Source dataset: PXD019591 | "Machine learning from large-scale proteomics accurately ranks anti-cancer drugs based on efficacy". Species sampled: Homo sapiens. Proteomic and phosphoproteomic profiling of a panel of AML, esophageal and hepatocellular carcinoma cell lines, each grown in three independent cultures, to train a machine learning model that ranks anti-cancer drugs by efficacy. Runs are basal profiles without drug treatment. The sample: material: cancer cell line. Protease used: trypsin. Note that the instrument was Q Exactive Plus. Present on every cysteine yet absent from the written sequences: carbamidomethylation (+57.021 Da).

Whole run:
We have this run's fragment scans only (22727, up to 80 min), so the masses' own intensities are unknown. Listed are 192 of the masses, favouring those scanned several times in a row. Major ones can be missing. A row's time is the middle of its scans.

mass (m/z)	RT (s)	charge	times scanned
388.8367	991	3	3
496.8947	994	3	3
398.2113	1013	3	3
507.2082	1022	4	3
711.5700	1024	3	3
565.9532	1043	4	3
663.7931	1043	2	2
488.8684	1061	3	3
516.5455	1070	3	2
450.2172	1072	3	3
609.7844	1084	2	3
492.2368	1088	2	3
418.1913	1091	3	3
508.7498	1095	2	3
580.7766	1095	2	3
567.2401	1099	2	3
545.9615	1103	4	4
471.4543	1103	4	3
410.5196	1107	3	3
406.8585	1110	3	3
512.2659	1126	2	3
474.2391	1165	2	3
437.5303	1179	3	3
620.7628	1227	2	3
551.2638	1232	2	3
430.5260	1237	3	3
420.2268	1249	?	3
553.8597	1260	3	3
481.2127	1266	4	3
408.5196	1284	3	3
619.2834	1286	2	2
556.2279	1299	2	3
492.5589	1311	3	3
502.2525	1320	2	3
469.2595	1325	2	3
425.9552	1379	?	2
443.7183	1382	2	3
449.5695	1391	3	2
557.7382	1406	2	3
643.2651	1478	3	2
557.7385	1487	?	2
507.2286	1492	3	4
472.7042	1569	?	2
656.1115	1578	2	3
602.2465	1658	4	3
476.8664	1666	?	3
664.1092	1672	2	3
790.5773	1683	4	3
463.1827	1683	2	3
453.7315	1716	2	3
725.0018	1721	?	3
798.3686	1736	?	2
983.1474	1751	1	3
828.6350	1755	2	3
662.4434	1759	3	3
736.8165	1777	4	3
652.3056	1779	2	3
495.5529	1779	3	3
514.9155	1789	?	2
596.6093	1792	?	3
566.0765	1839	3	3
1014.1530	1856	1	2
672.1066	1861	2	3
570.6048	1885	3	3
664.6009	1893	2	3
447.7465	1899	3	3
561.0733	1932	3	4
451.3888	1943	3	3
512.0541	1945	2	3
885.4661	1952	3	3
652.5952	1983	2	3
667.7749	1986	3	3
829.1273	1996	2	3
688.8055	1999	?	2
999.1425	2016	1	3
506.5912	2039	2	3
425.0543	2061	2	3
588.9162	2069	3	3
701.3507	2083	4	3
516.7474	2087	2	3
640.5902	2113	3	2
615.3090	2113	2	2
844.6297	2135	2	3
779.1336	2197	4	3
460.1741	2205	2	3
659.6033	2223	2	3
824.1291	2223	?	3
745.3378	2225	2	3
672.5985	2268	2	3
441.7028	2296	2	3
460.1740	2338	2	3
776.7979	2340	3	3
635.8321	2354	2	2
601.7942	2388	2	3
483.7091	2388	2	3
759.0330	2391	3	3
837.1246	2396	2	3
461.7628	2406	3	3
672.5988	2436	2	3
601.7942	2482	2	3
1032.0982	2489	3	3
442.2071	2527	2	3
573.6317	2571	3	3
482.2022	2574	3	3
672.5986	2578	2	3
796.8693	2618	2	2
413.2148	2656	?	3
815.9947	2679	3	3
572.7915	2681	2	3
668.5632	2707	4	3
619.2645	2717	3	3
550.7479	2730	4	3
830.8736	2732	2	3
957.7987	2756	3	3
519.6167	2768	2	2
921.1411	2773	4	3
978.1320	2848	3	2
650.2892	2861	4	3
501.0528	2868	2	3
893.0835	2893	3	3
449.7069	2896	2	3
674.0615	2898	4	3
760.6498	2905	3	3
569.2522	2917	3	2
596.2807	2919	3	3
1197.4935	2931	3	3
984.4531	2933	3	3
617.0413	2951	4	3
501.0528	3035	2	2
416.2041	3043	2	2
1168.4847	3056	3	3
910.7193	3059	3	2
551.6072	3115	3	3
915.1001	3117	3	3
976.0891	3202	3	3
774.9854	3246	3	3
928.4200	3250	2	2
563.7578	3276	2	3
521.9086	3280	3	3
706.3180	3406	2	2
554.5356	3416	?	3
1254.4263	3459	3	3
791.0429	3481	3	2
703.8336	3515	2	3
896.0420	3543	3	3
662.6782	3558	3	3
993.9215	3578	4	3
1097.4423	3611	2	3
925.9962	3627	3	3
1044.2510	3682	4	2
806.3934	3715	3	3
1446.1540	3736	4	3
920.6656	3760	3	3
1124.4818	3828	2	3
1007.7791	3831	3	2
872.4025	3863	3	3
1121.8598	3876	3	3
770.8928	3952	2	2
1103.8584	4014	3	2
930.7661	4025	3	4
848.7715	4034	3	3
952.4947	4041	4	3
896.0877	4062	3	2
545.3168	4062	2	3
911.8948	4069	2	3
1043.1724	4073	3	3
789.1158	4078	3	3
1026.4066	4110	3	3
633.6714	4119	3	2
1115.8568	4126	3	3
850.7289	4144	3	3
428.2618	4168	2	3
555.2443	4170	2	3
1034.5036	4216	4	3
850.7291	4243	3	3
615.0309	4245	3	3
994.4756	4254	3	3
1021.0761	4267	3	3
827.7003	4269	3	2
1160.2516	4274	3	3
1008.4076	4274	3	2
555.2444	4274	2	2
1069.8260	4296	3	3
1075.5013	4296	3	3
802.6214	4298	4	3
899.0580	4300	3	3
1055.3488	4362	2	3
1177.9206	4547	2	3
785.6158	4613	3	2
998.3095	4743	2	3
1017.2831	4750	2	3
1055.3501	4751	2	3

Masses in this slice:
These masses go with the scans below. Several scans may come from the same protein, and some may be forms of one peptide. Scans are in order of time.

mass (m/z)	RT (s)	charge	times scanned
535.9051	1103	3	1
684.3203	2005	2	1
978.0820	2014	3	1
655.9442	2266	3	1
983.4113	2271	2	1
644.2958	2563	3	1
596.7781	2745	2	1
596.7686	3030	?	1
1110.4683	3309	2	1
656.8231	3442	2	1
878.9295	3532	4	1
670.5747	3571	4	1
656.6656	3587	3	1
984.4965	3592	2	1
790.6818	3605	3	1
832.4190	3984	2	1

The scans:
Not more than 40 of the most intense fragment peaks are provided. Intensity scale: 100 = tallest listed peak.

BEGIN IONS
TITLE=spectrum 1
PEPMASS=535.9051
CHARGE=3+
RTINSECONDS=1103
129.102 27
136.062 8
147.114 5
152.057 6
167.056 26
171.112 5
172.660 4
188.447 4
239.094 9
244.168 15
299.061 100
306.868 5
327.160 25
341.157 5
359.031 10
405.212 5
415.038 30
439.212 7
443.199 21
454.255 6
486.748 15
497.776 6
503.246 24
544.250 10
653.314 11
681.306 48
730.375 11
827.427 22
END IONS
Putative peptide: GRNDTHPTTGSAS(+79.97)PK
Conf.: 55%
Not ruled out: GRNDTHPTTGS(+79.97)ASPK (20%); GRNDTHPTT(+79.97)GSASPK (10%); GRNDTHPT(+79.97)TGSASPK (5%)
The peaks do not settle the modification site.
Source protein: Myeloid cell surface antigen CD33 (CD33, P20138)
Fragment ions (best match): 147.114 y1 +K | 244.168 y2 +P | 443.199 b4 | 544.250 b5 +T | 681.306 b6 +H | 341.157 b6++ | 129.102 y1-H2O | 730.375 y8-H3PO4 | 827.427 y9-H3PO4 | 653.314 a6 | 503.246 precursor-H3PO4+++

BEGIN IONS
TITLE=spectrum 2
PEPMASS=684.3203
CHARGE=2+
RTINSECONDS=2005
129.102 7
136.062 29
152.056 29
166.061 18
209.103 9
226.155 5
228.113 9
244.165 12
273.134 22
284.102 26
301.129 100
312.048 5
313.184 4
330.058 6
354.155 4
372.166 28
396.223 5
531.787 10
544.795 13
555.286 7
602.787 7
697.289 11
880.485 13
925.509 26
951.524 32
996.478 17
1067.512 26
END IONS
Putative peptide: YHASLVGQTS(+79.97)PK
Conf.: 85%
Not ruled out: YHASLVGQT(+79.97)SPK (5%)
The peaks do not settle the modification site.
Source protein: Nucleolar protein 58 (NOP58, Q9Y2X3)
Fragment ions (best match): 244.165 y2 +PK | 697.289 y6 | 996.478 y9 +SLV | 1067.512 y10 +A | 602.787 y11++ +H | 301.129 b2 +YH | 372.166 b3 +A | 129.102 y1-H2O | 226.155 y2-H2O | 313.184 y3-H3PO4 | 354.155 b3-H2O | 273.134 a2 | 209.103 int(HA)

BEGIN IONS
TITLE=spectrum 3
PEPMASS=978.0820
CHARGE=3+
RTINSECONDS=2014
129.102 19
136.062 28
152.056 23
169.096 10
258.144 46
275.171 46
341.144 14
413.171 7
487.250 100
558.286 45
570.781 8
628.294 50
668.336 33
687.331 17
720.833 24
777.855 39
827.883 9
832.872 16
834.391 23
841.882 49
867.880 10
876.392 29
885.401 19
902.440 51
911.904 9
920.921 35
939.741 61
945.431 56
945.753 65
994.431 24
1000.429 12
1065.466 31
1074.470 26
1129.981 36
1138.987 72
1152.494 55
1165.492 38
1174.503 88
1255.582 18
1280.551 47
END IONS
Putative peptide: S(+79.97)VEDVRPHHTDANNQSACFEAPDQK
Conf.: 99%
Source protein: Protein PRRC2C (PRRC2C, Q9Y520)
Fragment ions: 275.171 y2 +QK | 487.250 y4 +PD | 558.286 y5 +A | 687.331 y6 +E | 834.391 y7 +F | 994.431 y8 +C | 1065.466 y9 +A | 1152.494 y10 +S | 1280.551 y11 +Q | 1000.429 b8 | 129.102 y1-H2O | 258.144 y2-NH3 | 169.096 b2-H3PO4 | 413.171 b4-H3PO4 | 668.336 b6-H3PO4 | 902.440 b8-H3PO4 | 570.781 b10-H3PO4++ | 1255.582 b11-H3PO4 | 628.294 b11-H3PO4++ | 720.833 b13-H3PO4++ | 777.855 b14-H3PO4++ | 841.882 b15-H3PO4++ | 885.401 b16-H3PO4++ | 920.921 b17-H3PO4++ | 1074.470 b19-H3PO4++ | 1138.987 b20-H3PO4++ | 1174.503 b21-H3PO4++ | 945.431 precursor-H3PO4+++ | 341.144 int(PDQ)

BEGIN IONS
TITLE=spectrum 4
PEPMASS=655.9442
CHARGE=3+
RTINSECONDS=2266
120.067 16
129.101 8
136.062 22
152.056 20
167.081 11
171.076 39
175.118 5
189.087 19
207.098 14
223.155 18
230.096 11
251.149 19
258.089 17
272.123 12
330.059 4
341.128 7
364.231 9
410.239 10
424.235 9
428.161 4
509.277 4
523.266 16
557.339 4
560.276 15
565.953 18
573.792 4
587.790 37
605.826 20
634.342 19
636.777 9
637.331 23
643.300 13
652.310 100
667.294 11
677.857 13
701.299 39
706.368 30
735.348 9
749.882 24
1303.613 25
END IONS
Putative peptide: HIKEEPLS(+79.97)EEEPCTST
Conf.: 99%
Source protein: Nucleolar protein 58 (NOP58, Q9Y2X3)
Fragment ions: 120.067 y1 +T | 207.098 y2 +S | 251.149 b2 +HI | 637.331 b5 +KEE | 424.235 b7++ +PL | 636.777 b10++ +S(+79.97)EE | 701.299 b11++ +E | 189.087 y2-H2O | 523.266 b9-H3PO4++ | 587.790 b10-H3PO4++ | 1303.613 b11-H3PO4 | 652.310 b11-H3PO4++ | 223.155 a2 | 230.096 int(PC-CO) | 258.089 int(PC)

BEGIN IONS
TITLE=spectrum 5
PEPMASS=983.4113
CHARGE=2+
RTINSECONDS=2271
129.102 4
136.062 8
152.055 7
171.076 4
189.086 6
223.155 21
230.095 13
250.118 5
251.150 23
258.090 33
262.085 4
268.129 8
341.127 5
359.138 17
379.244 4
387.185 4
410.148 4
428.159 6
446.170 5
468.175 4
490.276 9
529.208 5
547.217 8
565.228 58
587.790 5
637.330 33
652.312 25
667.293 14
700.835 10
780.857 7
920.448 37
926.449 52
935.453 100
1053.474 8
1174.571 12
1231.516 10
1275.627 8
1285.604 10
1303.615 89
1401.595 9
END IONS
Putative peptide: HIKEEPLS(+79.97)EEEPCTST
Conf.: 90%
Source protein: Nucleolar protein 58 (NOP58, Q9Y2X3)
Fragment ions: 468.175 y4 | 565.228 y5 +P | 251.150 b2 +HI | 379.244 b3 +K | 637.330 b5 +EE | 1401.595 b11 | 189.086 y2-H2O | 547.217 y5-H2O | 1231.516 y11-H3PO4 | 490.276 b4-H2O | 1174.571 b10-H3PO4 | 587.790 b10-H3PO4++ | 1303.615 b11-H3PO4 | 652.312 b11-H3PO4++ | 700.835 b12-H3PO4++ | 780.857 b13-H3PO4++ | 223.155 a2 | 230.095 int(PC-CO) | 258.090 int(PC) | 262.085 int(CT) | 341.127 int(PCT-H2O) | 359.138 int(PCT) | 387.185 int(KEE) | 446.170 int(PCTS)

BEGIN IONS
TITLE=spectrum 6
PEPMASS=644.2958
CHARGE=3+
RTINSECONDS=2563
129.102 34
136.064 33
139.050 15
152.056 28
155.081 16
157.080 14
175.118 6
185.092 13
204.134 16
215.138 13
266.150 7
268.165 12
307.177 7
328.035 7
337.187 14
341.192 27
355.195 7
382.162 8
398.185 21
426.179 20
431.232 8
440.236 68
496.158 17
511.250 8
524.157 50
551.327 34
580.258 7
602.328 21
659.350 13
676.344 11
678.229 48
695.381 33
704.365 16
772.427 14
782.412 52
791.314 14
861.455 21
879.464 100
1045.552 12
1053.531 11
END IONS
Putative peptide: CS(+79.97)PVPGLSSSPSGSPLHGK
Conf.: 99%
Source protein: BCAS3 microtubule associated cell migration factor (BCAS3, Q9H6U6)
Fragment ions: 204.134 y2 +GK | 341.192 y3 +H | 551.327 y5 +PL | 695.381 y7 +GS | 782.412 y8 +S | 879.464 y9 +P | 440.236 y9++ | 1053.531 y11 +SS | 704.365 y15++ | 328.035 b2 +CS(+79.97) | 524.157 b4 +PV | 678.229 b6 +PG | 791.314 b7 +L | 129.102 y1-H2O | 861.455 y9-H2O | 431.232 y9-H2O++ | 426.179 b4-H3PO4 | 580.258 b6-H3PO4 | 496.158 a4 | 155.081 int(PG) | 185.092 int(SP) | 268.165 int(PGL) | 355.195 int(PGLS)

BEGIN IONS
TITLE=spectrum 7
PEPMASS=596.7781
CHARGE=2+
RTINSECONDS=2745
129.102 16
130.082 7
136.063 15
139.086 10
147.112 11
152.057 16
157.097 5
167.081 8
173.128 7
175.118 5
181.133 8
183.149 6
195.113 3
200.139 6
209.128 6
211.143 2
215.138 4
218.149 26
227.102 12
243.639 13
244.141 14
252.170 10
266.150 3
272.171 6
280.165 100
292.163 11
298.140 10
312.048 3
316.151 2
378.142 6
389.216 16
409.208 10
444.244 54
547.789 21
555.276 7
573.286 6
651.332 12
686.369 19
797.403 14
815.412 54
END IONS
Putative peptide: S(+79.97)PLELEPEAK
Conf.: 99%
Source protein: DNA damage-binding protein 2 (DDB2, Q92466)
Fragment ions: 147.112 y1 +K | 218.149 y2 +A | 444.244 y4 +PE | 573.286 y5 +E | 686.369 y6 +L | 815.412 y7 +E | 378.142 b3 +S(+79.97)PL | 129.102 y1-H2O | 200.139 y2-H2O | 555.276 y5-H2O | 797.403 y7-H2O | 167.081 b2-H3PO4 | 280.165 b3-H3PO4 | 409.208 b4-H3PO4 | 651.332 b6-H3PO4 | 547.789 precursor-H3PO4++ | 183.149 int(PL-CO) | 211.143 int(PL) | 227.102 int(EP) | 298.140 int(PEA)

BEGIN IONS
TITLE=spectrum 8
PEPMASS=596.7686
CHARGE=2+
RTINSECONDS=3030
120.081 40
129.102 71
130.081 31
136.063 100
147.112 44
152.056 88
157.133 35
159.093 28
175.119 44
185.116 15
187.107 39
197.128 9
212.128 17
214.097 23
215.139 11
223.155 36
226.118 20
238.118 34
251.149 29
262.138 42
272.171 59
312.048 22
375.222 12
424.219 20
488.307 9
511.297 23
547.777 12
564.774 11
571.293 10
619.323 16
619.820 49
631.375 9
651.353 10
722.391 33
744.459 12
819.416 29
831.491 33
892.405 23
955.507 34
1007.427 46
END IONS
Putative peptide: KM(+15.99)S(+79.97)FDIIDK
Conf.: 99%
Source protein: SURP and G-patch domain-containing protein 2 (SUGP2, Q8IX01)
Fragment ions: 147.112 y1 +K | 262.138 y2 +D | 375.222 y3 +I | 488.307 y4 +I | 129.102 y1-H2O | 819.416 y7-H3PO4 | 547.777 precursor-H3PO4++ | 564.774 precursor-CH4SO++ | 120.081 immonium F

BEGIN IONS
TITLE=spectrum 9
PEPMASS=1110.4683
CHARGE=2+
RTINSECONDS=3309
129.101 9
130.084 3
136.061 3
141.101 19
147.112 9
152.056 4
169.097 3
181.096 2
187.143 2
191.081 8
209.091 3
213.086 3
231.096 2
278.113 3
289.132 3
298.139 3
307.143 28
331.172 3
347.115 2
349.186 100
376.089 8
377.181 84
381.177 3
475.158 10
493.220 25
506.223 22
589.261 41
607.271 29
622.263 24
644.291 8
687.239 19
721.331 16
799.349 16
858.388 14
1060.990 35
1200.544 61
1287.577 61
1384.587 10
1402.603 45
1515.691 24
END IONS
Putative peptide: (-17.03)-QPS(+79.97)VETLDSPTGSHVEWCK
Conf.: 99%
Source protein: Phosphatidylinositol-3-phosphate phosphatase MTMR1 (MTMR1, Q13613)
Fragment ions: 147.112 y1 +K | 307.143 y2 +C | 493.220 y3 +W | 622.263 y4 +E | 721.331 y5 +V | 858.388 y6 +H | 1200.544 y10 | 1287.577 y11 +S | 644.291 y11++ | 1402.603 y12 +D | 1515.691 y13 +L | 209.091 b2 +(-17.03)-QP | 376.089 b3 +S(+79.97) | 475.158 b4 +V | 129.101 y1-H2O | 130.084 y1-NH3 | 289.132 y2-H2O | 1384.587 y12-H2O | 191.081 b2-H2O | 278.113 b3-H3PO4 | 377.181 b4-H3PO4 | 506.223 b5-H3PO4 | 607.271 b6-H3PO4 | 687.239 b6-H2O | 181.096 a2 | 213.086 int(ET-H2O) | 231.096 int(ET) | 347.115 int(WC)

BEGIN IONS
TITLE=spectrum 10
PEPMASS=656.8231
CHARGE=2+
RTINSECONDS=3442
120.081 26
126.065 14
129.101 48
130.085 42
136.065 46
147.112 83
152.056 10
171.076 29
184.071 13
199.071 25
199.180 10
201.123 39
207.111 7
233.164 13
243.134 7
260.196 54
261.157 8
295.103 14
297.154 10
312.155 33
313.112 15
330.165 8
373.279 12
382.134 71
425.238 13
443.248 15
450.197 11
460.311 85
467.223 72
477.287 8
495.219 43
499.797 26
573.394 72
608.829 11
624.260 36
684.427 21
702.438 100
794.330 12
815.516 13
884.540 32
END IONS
Putative peptide: ESNS(+79.97)LEISLIK
Conf.: 95%
Source protein: NudC domain-containing protein 1 (NUDCD1, Q96RS6)
Fragment ions: 147.112 y1 +K | 260.196 y2 +I | 373.279 y3 +L | 460.311 y4 +S | 573.394 y5 +I | 702.438 y6 +E | 815.516 y7 +L | 129.101 y1-H2O | 130.085 y1-NH3 | 684.427 y6-H2O | 884.540 y8-H3PO4 | 499.797 y9-H3PO4++ | 199.071 b2-H2O | 313.112 b3-H2O | 201.123 int(IS) | 243.134 int(LE) | 312.155 int(EIS-H2O) | 330.165 int(EIS) | 443.248 int(LEIS)

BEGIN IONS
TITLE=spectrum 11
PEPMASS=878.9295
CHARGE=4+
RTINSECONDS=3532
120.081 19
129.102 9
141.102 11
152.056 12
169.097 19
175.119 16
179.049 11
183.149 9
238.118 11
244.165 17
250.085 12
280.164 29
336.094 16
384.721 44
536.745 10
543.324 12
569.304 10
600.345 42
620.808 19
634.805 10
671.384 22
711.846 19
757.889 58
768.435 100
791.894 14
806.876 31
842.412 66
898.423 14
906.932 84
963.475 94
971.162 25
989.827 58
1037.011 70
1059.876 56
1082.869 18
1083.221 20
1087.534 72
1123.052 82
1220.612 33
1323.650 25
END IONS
Putative peptide: APS(+79.97)PLGPTRDPVATFLETCREPGSQPAGPASLR
Conf.: 95%
Source protein: Fanconi anemia core complex-associated protein 100 (FAAP100, Q0VG06)
Fragment ions: 175.119 y1 +R | 543.324 y5 | 600.345 y6 +G | 671.384 y7 +A | 768.435 y8 +P | 384.721 y8++ | 569.304 y12++ | 791.894 y15++ +CRE | 842.412 y16++ +T | 906.932 y17++ +E | 963.475 y18++ +L | 1037.011 y19++ +F | 1087.534 y20++ +T | 1123.052 y21++ +A | 989.827 y28+++ | 1059.876 y30+++ +PL | 169.097 b2 +AP | 336.094 b3 +S(+79.97) | 536.745 b10++ | 634.805 b12++ +PV | 898.423 y17-NH3++ | 238.118 b3-H3PO4 | 711.846 b14-H2O++ | 141.102 a2 | 120.081 immonium F

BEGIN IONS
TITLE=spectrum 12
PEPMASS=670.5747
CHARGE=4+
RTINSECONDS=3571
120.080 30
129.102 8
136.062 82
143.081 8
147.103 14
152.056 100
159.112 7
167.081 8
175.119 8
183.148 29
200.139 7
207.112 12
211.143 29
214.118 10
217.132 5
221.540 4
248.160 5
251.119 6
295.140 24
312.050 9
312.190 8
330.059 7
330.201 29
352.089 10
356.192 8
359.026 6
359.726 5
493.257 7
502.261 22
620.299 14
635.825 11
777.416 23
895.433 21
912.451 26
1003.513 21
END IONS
Putative peptide: AAAAAAAATMALAAPSS(+79.97)PTPESPTMLTK
Conf.: 65%
Not ruled out: AAAAAAAATMALAAPSSPT(+79.97)PESPTMLTK (15%); AAAAAAAATMALAAPS(+79.97)SPTPESPTMLTK (5%)
The peaks do not settle the modification site.
Source protein: Inner centromere protein (INCENP, Q9NQS7)
Fragment ions (best match): 248.160 y2 +TK | 777.416 y7 | 1003.513 y9 +PE | 502.261 y9++ | 143.081 b2 +AA | 214.118 b3 +A | 356.192 b5 +AA | 129.102 y1-H2O | 493.257 y9-H2O++ | 635.825 y12-H3PO4++ | 895.433 y17-H2O++ | 352.089 int(PSS(+79.97))

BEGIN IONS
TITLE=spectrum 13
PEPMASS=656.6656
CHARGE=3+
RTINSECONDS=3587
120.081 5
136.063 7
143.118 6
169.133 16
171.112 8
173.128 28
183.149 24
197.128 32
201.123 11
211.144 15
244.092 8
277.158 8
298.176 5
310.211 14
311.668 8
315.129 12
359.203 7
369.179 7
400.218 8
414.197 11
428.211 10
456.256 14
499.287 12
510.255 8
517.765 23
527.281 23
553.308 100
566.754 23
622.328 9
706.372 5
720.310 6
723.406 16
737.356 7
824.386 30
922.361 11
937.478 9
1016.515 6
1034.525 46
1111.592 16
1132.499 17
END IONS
Putative peptide: VAENIPVIPLSDS(+79.97)PPPSR
Conf.: 99%
Source protein: NK-tumor recognition protein (NKTR, P30414)
Fragment ions: 359.203 y3 +PSR | 456.256 y4 +P | 553.308 y5 +P | 277.158 y5++ | 720.310 y6 +S(+79.97) | 922.361 y8 +SD | 1132.499 y10 +PL | 566.754 y10++ | 171.112 b2 +VA | 414.197 b4 +EN | 527.281 b5 +I | 723.406 b7 +PV | 622.328 y6-H3PO4 | 311.668 y6-H3PO4++ | 737.356 y7-H3PO4 | 369.179 y7-H3PO4++ | 824.386 y8-H3PO4 | 937.478 y9-H3PO4 | 1034.525 y10-H3PO4 | 517.765 y10-H3PO4++ | 510.255 b5-NH3 | 706.372 b7-NH3 | 143.118 a2 | 499.287 a5 | 169.133 int(PV-CO) | 173.128 int(LS-CO) | 183.149 int(IP-CO) | 197.128 int(PV) | 201.123 int(LS) | 211.144 int(IP) | 244.092 int(EN) | 298.176 int(PLS) | 310.211 int(IPV) | 315.129 int(AEN) | 428.211 int(AENI)

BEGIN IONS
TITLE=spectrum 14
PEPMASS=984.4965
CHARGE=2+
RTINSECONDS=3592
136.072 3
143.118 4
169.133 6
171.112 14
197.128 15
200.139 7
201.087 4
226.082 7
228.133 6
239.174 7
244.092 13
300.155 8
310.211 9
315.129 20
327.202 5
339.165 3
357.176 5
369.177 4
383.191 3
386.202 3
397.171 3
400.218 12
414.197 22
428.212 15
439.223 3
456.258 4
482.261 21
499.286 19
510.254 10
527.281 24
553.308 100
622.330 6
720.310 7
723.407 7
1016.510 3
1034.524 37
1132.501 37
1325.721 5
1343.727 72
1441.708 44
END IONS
Same neutral mass as scan 13, at another charge and at about the same time. Shared peaks include scan 13's b2, b4, b5, b7, y4, y5, y6 and y10.
Putative peptide: VAENIPVIPLSDS(+79.97)PPPSR
Conf.: 99%
Source protein: NK-tumor recognition protein (NKTR, P30414)
Fragment ions: 456.258 y4 | 553.308 y5 +P | 720.310 y6 +S(+79.97) | 1132.501 y10 | 1441.708 y13 +PVI | 171.112 b2 +VA | 300.155 b3 +E | 414.197 b4 +N | 527.281 b5 +I | 723.407 b7 +PV | 622.330 y6-H3PO4 | 1034.524 y10-H3PO4 | 1343.727 y13-H3PO4 | 397.171 b4-NH3 | 510.254 b5-NH3 | 143.118 a2 | 386.202 a4 | 499.286 a5 | 169.133 int(PV-CO) | 197.128 int(PV) | 200.139 int(NI-CO) | 201.087 int(AE) | 226.082 int(EN-H2O) | 228.133 int(NI) | 244.092 int(EN) | 310.211 int(IPV) | 315.129 int(AEN) | 339.165 int(ENI-H2O) | 357.176 int(ENI) | 428.212 int(AENI)

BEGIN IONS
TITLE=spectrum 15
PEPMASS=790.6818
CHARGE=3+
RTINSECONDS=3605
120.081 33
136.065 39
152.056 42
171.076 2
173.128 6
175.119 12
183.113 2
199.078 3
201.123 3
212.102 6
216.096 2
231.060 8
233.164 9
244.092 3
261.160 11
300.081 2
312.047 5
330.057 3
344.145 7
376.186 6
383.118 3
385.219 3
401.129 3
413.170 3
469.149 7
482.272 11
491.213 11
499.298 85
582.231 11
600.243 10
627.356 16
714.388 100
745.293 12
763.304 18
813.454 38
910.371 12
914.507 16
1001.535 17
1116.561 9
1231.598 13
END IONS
Putative peptide: YS(+79.97)SCSTIFLDDSTVSQPNLR
Conf.: 25%
Not ruled out: YSSCS(+79.97)TIFLDDSTVSQPNLR (25%); YSSCST(+79.97)IFLDDSTVSQPNLR (20%); YSS(+79.97)CSTIFLDDSTVSQPNLR (15%)
The peaks do not settle the modification site.
Source protein: Cyclin-Y-like protein 1 (CCNYL1, Q8N7R7)
Fragment ions (best match): 175.119 y1 +R | 499.298 y4 +PNL | 627.356 y5 +Q | 714.388 y6 +S | 813.454 y7 +V | 914.507 y8 +T | 1001.535 y9 +S | 1116.561 y10 +D | 1231.598 y11 +D | 385.219 y3-NH3 | 482.272 y4-NH3 | 173.128 int(TV-CO) | 183.113 int(TV-H2O) | 201.123 int(TV) | 212.102 int(PN) | 216.096 int(SQ) | 231.060 int(DD) | 233.164 int(IF-CO) | 261.160 int(IF) | 344.145 int(LDD) | 376.186 int(FLD) | 491.213 int(FLDD) | 120.081 immonium F

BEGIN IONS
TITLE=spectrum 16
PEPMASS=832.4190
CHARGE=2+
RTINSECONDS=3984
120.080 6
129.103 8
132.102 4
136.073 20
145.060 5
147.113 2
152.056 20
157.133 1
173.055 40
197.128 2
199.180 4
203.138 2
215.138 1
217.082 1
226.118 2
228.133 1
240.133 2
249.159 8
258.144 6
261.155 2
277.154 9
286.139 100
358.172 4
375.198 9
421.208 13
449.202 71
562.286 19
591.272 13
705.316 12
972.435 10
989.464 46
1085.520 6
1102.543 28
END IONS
Putative peptide: (+43.01)-ELYLIGNLNSENNK
Conf.: 90%
Source protein: Volume-regulated anion channel subunit LRRC8D (LRRC8D, Q7L1W4)
Fragment ions: 147.113 y1 +K | 261.155 y2 +N | 375.198 y3 +N | 591.272 y5 +SE | 705.316 y6 +N | 989.464 y9 +GNL | 1102.543 y10 +I | 173.055 b1 +(+43.01)-E | 286.139 b2 +L | 449.202 b3 +Y | 562.286 b4 +L | 129.103 y1-H2O | 358.172 y3-NH3 | 972.435 y9-NH3 | 1085.520 y10-NH3 | 145.060 a1 | 258.144 a2 | 421.208 a3 | 217.082 int(SE) | 228.133 int(NL) | 249.159 int(LY-CO) | 277.154 int(LY) | 136.073 immonium Y

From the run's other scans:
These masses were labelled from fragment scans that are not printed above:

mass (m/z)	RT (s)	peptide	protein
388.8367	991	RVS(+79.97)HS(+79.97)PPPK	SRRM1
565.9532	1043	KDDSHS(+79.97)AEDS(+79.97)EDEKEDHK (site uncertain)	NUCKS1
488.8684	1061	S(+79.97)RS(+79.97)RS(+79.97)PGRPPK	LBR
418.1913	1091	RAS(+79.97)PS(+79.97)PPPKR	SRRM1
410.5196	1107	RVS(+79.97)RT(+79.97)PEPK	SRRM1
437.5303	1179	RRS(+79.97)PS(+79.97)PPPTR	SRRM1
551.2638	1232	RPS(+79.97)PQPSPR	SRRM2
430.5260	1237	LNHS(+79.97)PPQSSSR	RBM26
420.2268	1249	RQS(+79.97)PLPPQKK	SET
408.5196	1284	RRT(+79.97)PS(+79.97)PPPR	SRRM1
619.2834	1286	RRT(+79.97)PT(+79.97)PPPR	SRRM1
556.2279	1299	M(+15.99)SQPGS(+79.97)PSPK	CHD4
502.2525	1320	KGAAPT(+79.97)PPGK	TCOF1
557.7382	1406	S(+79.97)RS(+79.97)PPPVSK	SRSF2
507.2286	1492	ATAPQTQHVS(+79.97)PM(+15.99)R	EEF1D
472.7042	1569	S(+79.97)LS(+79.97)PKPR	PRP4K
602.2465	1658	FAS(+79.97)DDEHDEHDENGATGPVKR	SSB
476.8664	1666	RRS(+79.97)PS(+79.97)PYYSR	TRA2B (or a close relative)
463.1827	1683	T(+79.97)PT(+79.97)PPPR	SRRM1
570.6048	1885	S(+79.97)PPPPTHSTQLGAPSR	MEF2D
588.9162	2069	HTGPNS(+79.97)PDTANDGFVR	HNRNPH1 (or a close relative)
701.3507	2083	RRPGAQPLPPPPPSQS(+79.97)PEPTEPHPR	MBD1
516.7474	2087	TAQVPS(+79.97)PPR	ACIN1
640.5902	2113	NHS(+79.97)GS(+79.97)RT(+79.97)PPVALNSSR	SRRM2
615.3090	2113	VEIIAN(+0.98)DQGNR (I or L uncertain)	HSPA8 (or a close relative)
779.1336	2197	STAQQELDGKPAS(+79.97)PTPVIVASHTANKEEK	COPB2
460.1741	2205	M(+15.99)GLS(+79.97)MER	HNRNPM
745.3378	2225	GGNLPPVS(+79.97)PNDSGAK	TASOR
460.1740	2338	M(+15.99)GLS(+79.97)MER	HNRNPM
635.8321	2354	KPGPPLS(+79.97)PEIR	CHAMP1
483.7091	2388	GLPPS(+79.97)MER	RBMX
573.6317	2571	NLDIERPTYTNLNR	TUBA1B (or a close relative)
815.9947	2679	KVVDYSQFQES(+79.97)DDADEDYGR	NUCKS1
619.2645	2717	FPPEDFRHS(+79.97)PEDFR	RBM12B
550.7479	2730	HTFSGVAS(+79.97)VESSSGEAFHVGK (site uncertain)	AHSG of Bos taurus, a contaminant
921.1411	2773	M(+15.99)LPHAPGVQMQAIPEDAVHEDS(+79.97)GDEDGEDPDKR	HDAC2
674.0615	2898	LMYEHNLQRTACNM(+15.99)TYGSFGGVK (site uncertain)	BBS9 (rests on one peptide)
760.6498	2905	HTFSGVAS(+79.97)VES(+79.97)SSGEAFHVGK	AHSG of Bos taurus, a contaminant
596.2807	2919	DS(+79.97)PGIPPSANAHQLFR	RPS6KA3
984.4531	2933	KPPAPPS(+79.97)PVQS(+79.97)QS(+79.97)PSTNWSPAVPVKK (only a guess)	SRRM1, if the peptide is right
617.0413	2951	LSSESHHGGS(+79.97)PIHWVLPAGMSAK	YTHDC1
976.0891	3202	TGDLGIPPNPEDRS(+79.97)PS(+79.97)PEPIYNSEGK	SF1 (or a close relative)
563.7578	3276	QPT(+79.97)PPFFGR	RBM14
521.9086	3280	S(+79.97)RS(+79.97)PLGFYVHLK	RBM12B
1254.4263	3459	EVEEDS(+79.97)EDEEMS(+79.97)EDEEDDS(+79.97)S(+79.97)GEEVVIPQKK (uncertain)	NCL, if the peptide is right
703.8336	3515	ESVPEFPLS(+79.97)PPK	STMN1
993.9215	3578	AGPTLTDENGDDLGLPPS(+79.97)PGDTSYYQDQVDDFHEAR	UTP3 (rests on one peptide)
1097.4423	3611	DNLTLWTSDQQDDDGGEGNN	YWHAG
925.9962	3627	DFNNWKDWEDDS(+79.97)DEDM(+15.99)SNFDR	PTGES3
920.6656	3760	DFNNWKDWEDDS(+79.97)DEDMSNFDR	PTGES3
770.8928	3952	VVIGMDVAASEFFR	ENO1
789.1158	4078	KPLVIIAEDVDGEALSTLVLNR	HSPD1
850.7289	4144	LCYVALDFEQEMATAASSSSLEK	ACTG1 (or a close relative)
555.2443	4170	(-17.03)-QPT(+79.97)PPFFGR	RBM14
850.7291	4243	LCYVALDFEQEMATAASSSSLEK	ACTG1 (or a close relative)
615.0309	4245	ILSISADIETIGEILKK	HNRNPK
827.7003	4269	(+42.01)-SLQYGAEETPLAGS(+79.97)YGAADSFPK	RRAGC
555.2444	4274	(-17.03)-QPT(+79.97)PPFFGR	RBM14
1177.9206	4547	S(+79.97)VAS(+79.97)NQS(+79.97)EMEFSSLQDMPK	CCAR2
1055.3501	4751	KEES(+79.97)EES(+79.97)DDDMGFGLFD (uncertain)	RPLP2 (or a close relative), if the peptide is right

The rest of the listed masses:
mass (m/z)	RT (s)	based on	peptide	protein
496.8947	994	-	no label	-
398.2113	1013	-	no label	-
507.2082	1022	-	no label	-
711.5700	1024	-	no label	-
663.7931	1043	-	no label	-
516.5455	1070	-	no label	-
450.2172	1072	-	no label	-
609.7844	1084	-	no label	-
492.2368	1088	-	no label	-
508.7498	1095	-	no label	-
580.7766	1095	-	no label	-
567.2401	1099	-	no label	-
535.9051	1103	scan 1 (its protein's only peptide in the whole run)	GRNDTHPTTGSAS(+79.97)PK (site uncertain)	CD33 (rests on one peptide)
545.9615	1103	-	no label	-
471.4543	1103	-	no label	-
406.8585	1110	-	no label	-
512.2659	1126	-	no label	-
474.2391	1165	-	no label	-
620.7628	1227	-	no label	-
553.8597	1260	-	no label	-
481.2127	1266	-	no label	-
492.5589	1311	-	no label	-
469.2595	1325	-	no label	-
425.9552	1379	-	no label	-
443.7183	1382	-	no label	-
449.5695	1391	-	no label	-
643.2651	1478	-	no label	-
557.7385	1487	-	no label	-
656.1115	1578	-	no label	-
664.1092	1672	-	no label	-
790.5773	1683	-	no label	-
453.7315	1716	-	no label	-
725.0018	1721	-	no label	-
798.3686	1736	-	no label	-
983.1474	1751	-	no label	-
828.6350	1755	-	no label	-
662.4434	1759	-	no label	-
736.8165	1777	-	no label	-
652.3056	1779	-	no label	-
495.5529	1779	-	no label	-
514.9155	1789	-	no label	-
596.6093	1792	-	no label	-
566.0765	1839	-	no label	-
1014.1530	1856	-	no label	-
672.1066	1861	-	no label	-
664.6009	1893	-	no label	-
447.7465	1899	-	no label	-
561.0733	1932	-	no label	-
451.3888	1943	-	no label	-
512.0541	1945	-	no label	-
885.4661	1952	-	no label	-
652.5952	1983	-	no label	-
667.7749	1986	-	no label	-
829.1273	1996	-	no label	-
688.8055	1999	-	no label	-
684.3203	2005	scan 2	YHASLVGQTS(+79.97)PK (site uncertain)	NOP58
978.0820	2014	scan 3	S(+79.97)VEDVRPHHTDANNQSACFEAPDQK	PRRC2C
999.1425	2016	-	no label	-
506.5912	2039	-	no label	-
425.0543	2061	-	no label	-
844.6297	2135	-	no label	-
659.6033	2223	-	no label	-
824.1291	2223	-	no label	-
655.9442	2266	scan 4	HIKEEPLS(+79.97)EEEPCTST	NOP58
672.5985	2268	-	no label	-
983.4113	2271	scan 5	HIKEEPLS(+79.97)EEEPCTST	NOP58
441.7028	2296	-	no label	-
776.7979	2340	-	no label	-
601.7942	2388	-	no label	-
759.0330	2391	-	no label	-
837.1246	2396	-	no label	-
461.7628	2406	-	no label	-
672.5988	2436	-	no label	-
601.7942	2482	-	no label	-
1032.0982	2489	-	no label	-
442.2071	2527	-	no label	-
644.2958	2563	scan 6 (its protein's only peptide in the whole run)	CS(+79.97)PVPGLSSSPSGSPLHGK	BCAS3 (rests on one peptide)
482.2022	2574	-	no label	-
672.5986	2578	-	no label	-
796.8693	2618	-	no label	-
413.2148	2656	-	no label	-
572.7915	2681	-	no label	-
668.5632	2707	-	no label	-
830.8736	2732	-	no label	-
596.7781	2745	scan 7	S(+79.97)PLELEPEAK	DDB2
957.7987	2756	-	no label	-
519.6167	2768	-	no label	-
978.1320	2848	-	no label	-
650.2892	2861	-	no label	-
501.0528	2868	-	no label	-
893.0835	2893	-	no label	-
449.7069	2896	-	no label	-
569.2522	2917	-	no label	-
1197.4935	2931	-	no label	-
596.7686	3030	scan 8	KM(+15.99)S(+79.97)FDIIDK	SUGP2
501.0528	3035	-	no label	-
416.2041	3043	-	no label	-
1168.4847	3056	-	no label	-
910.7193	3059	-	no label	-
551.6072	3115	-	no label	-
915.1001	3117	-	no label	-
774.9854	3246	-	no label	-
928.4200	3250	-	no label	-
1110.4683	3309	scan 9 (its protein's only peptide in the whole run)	(-17.03)-QPS(+79.97)VETLDSPTGSHVEWCK	MTMR1 (rests on one peptide)
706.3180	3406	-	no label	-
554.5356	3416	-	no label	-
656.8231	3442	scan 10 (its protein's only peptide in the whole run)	ESNS(+79.97)LEISLIK	NUDCD1 (rests on one peptide)
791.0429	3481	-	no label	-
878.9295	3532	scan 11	APS(+79.97)PLGPTRDPVATFLETCREPGSQPAGPASLR	FAAP100
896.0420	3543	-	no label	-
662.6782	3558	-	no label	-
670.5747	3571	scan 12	AAAAAAAATMALAAPSS(+79.97)PTPESPTMLTK (site uncertain)	INCENP
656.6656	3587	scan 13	VAENIPVIPLSDS(+79.97)PPPSR	NKTR
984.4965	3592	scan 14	VAENIPVIPLSDS(+79.97)PPPSR	NKTR
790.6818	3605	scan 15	YS(+79.97)SCSTIFLDDSTVSQPNLR (site uncertain)	CCNYL1
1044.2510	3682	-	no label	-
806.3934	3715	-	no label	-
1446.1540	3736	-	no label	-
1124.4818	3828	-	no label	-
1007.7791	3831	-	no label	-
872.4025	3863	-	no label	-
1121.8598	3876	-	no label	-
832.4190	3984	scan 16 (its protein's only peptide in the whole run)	(+43.01)-ELYLIGNLNSENNK	LRRC8D (rests on one peptide)
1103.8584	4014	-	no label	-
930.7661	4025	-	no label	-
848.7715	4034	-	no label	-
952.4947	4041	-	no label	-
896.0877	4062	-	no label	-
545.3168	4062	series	likely a PEG-type polymer or detergent, in a series with steps of C2H4O	-
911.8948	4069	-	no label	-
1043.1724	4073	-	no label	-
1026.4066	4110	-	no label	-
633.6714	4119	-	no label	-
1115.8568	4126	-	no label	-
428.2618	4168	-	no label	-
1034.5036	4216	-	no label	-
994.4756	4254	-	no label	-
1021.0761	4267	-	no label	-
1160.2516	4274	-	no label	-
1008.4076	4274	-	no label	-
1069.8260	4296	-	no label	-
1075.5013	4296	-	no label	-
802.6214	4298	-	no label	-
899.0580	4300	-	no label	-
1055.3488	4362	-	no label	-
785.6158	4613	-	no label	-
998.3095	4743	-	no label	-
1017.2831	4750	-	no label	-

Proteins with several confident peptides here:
- Scans 2, 4 and 5: 2 peptides of Nucleolar protein 58 (NOP58, Q9Y2X3). These scans cover residues 342-353 and 495-510 of its 529 residues.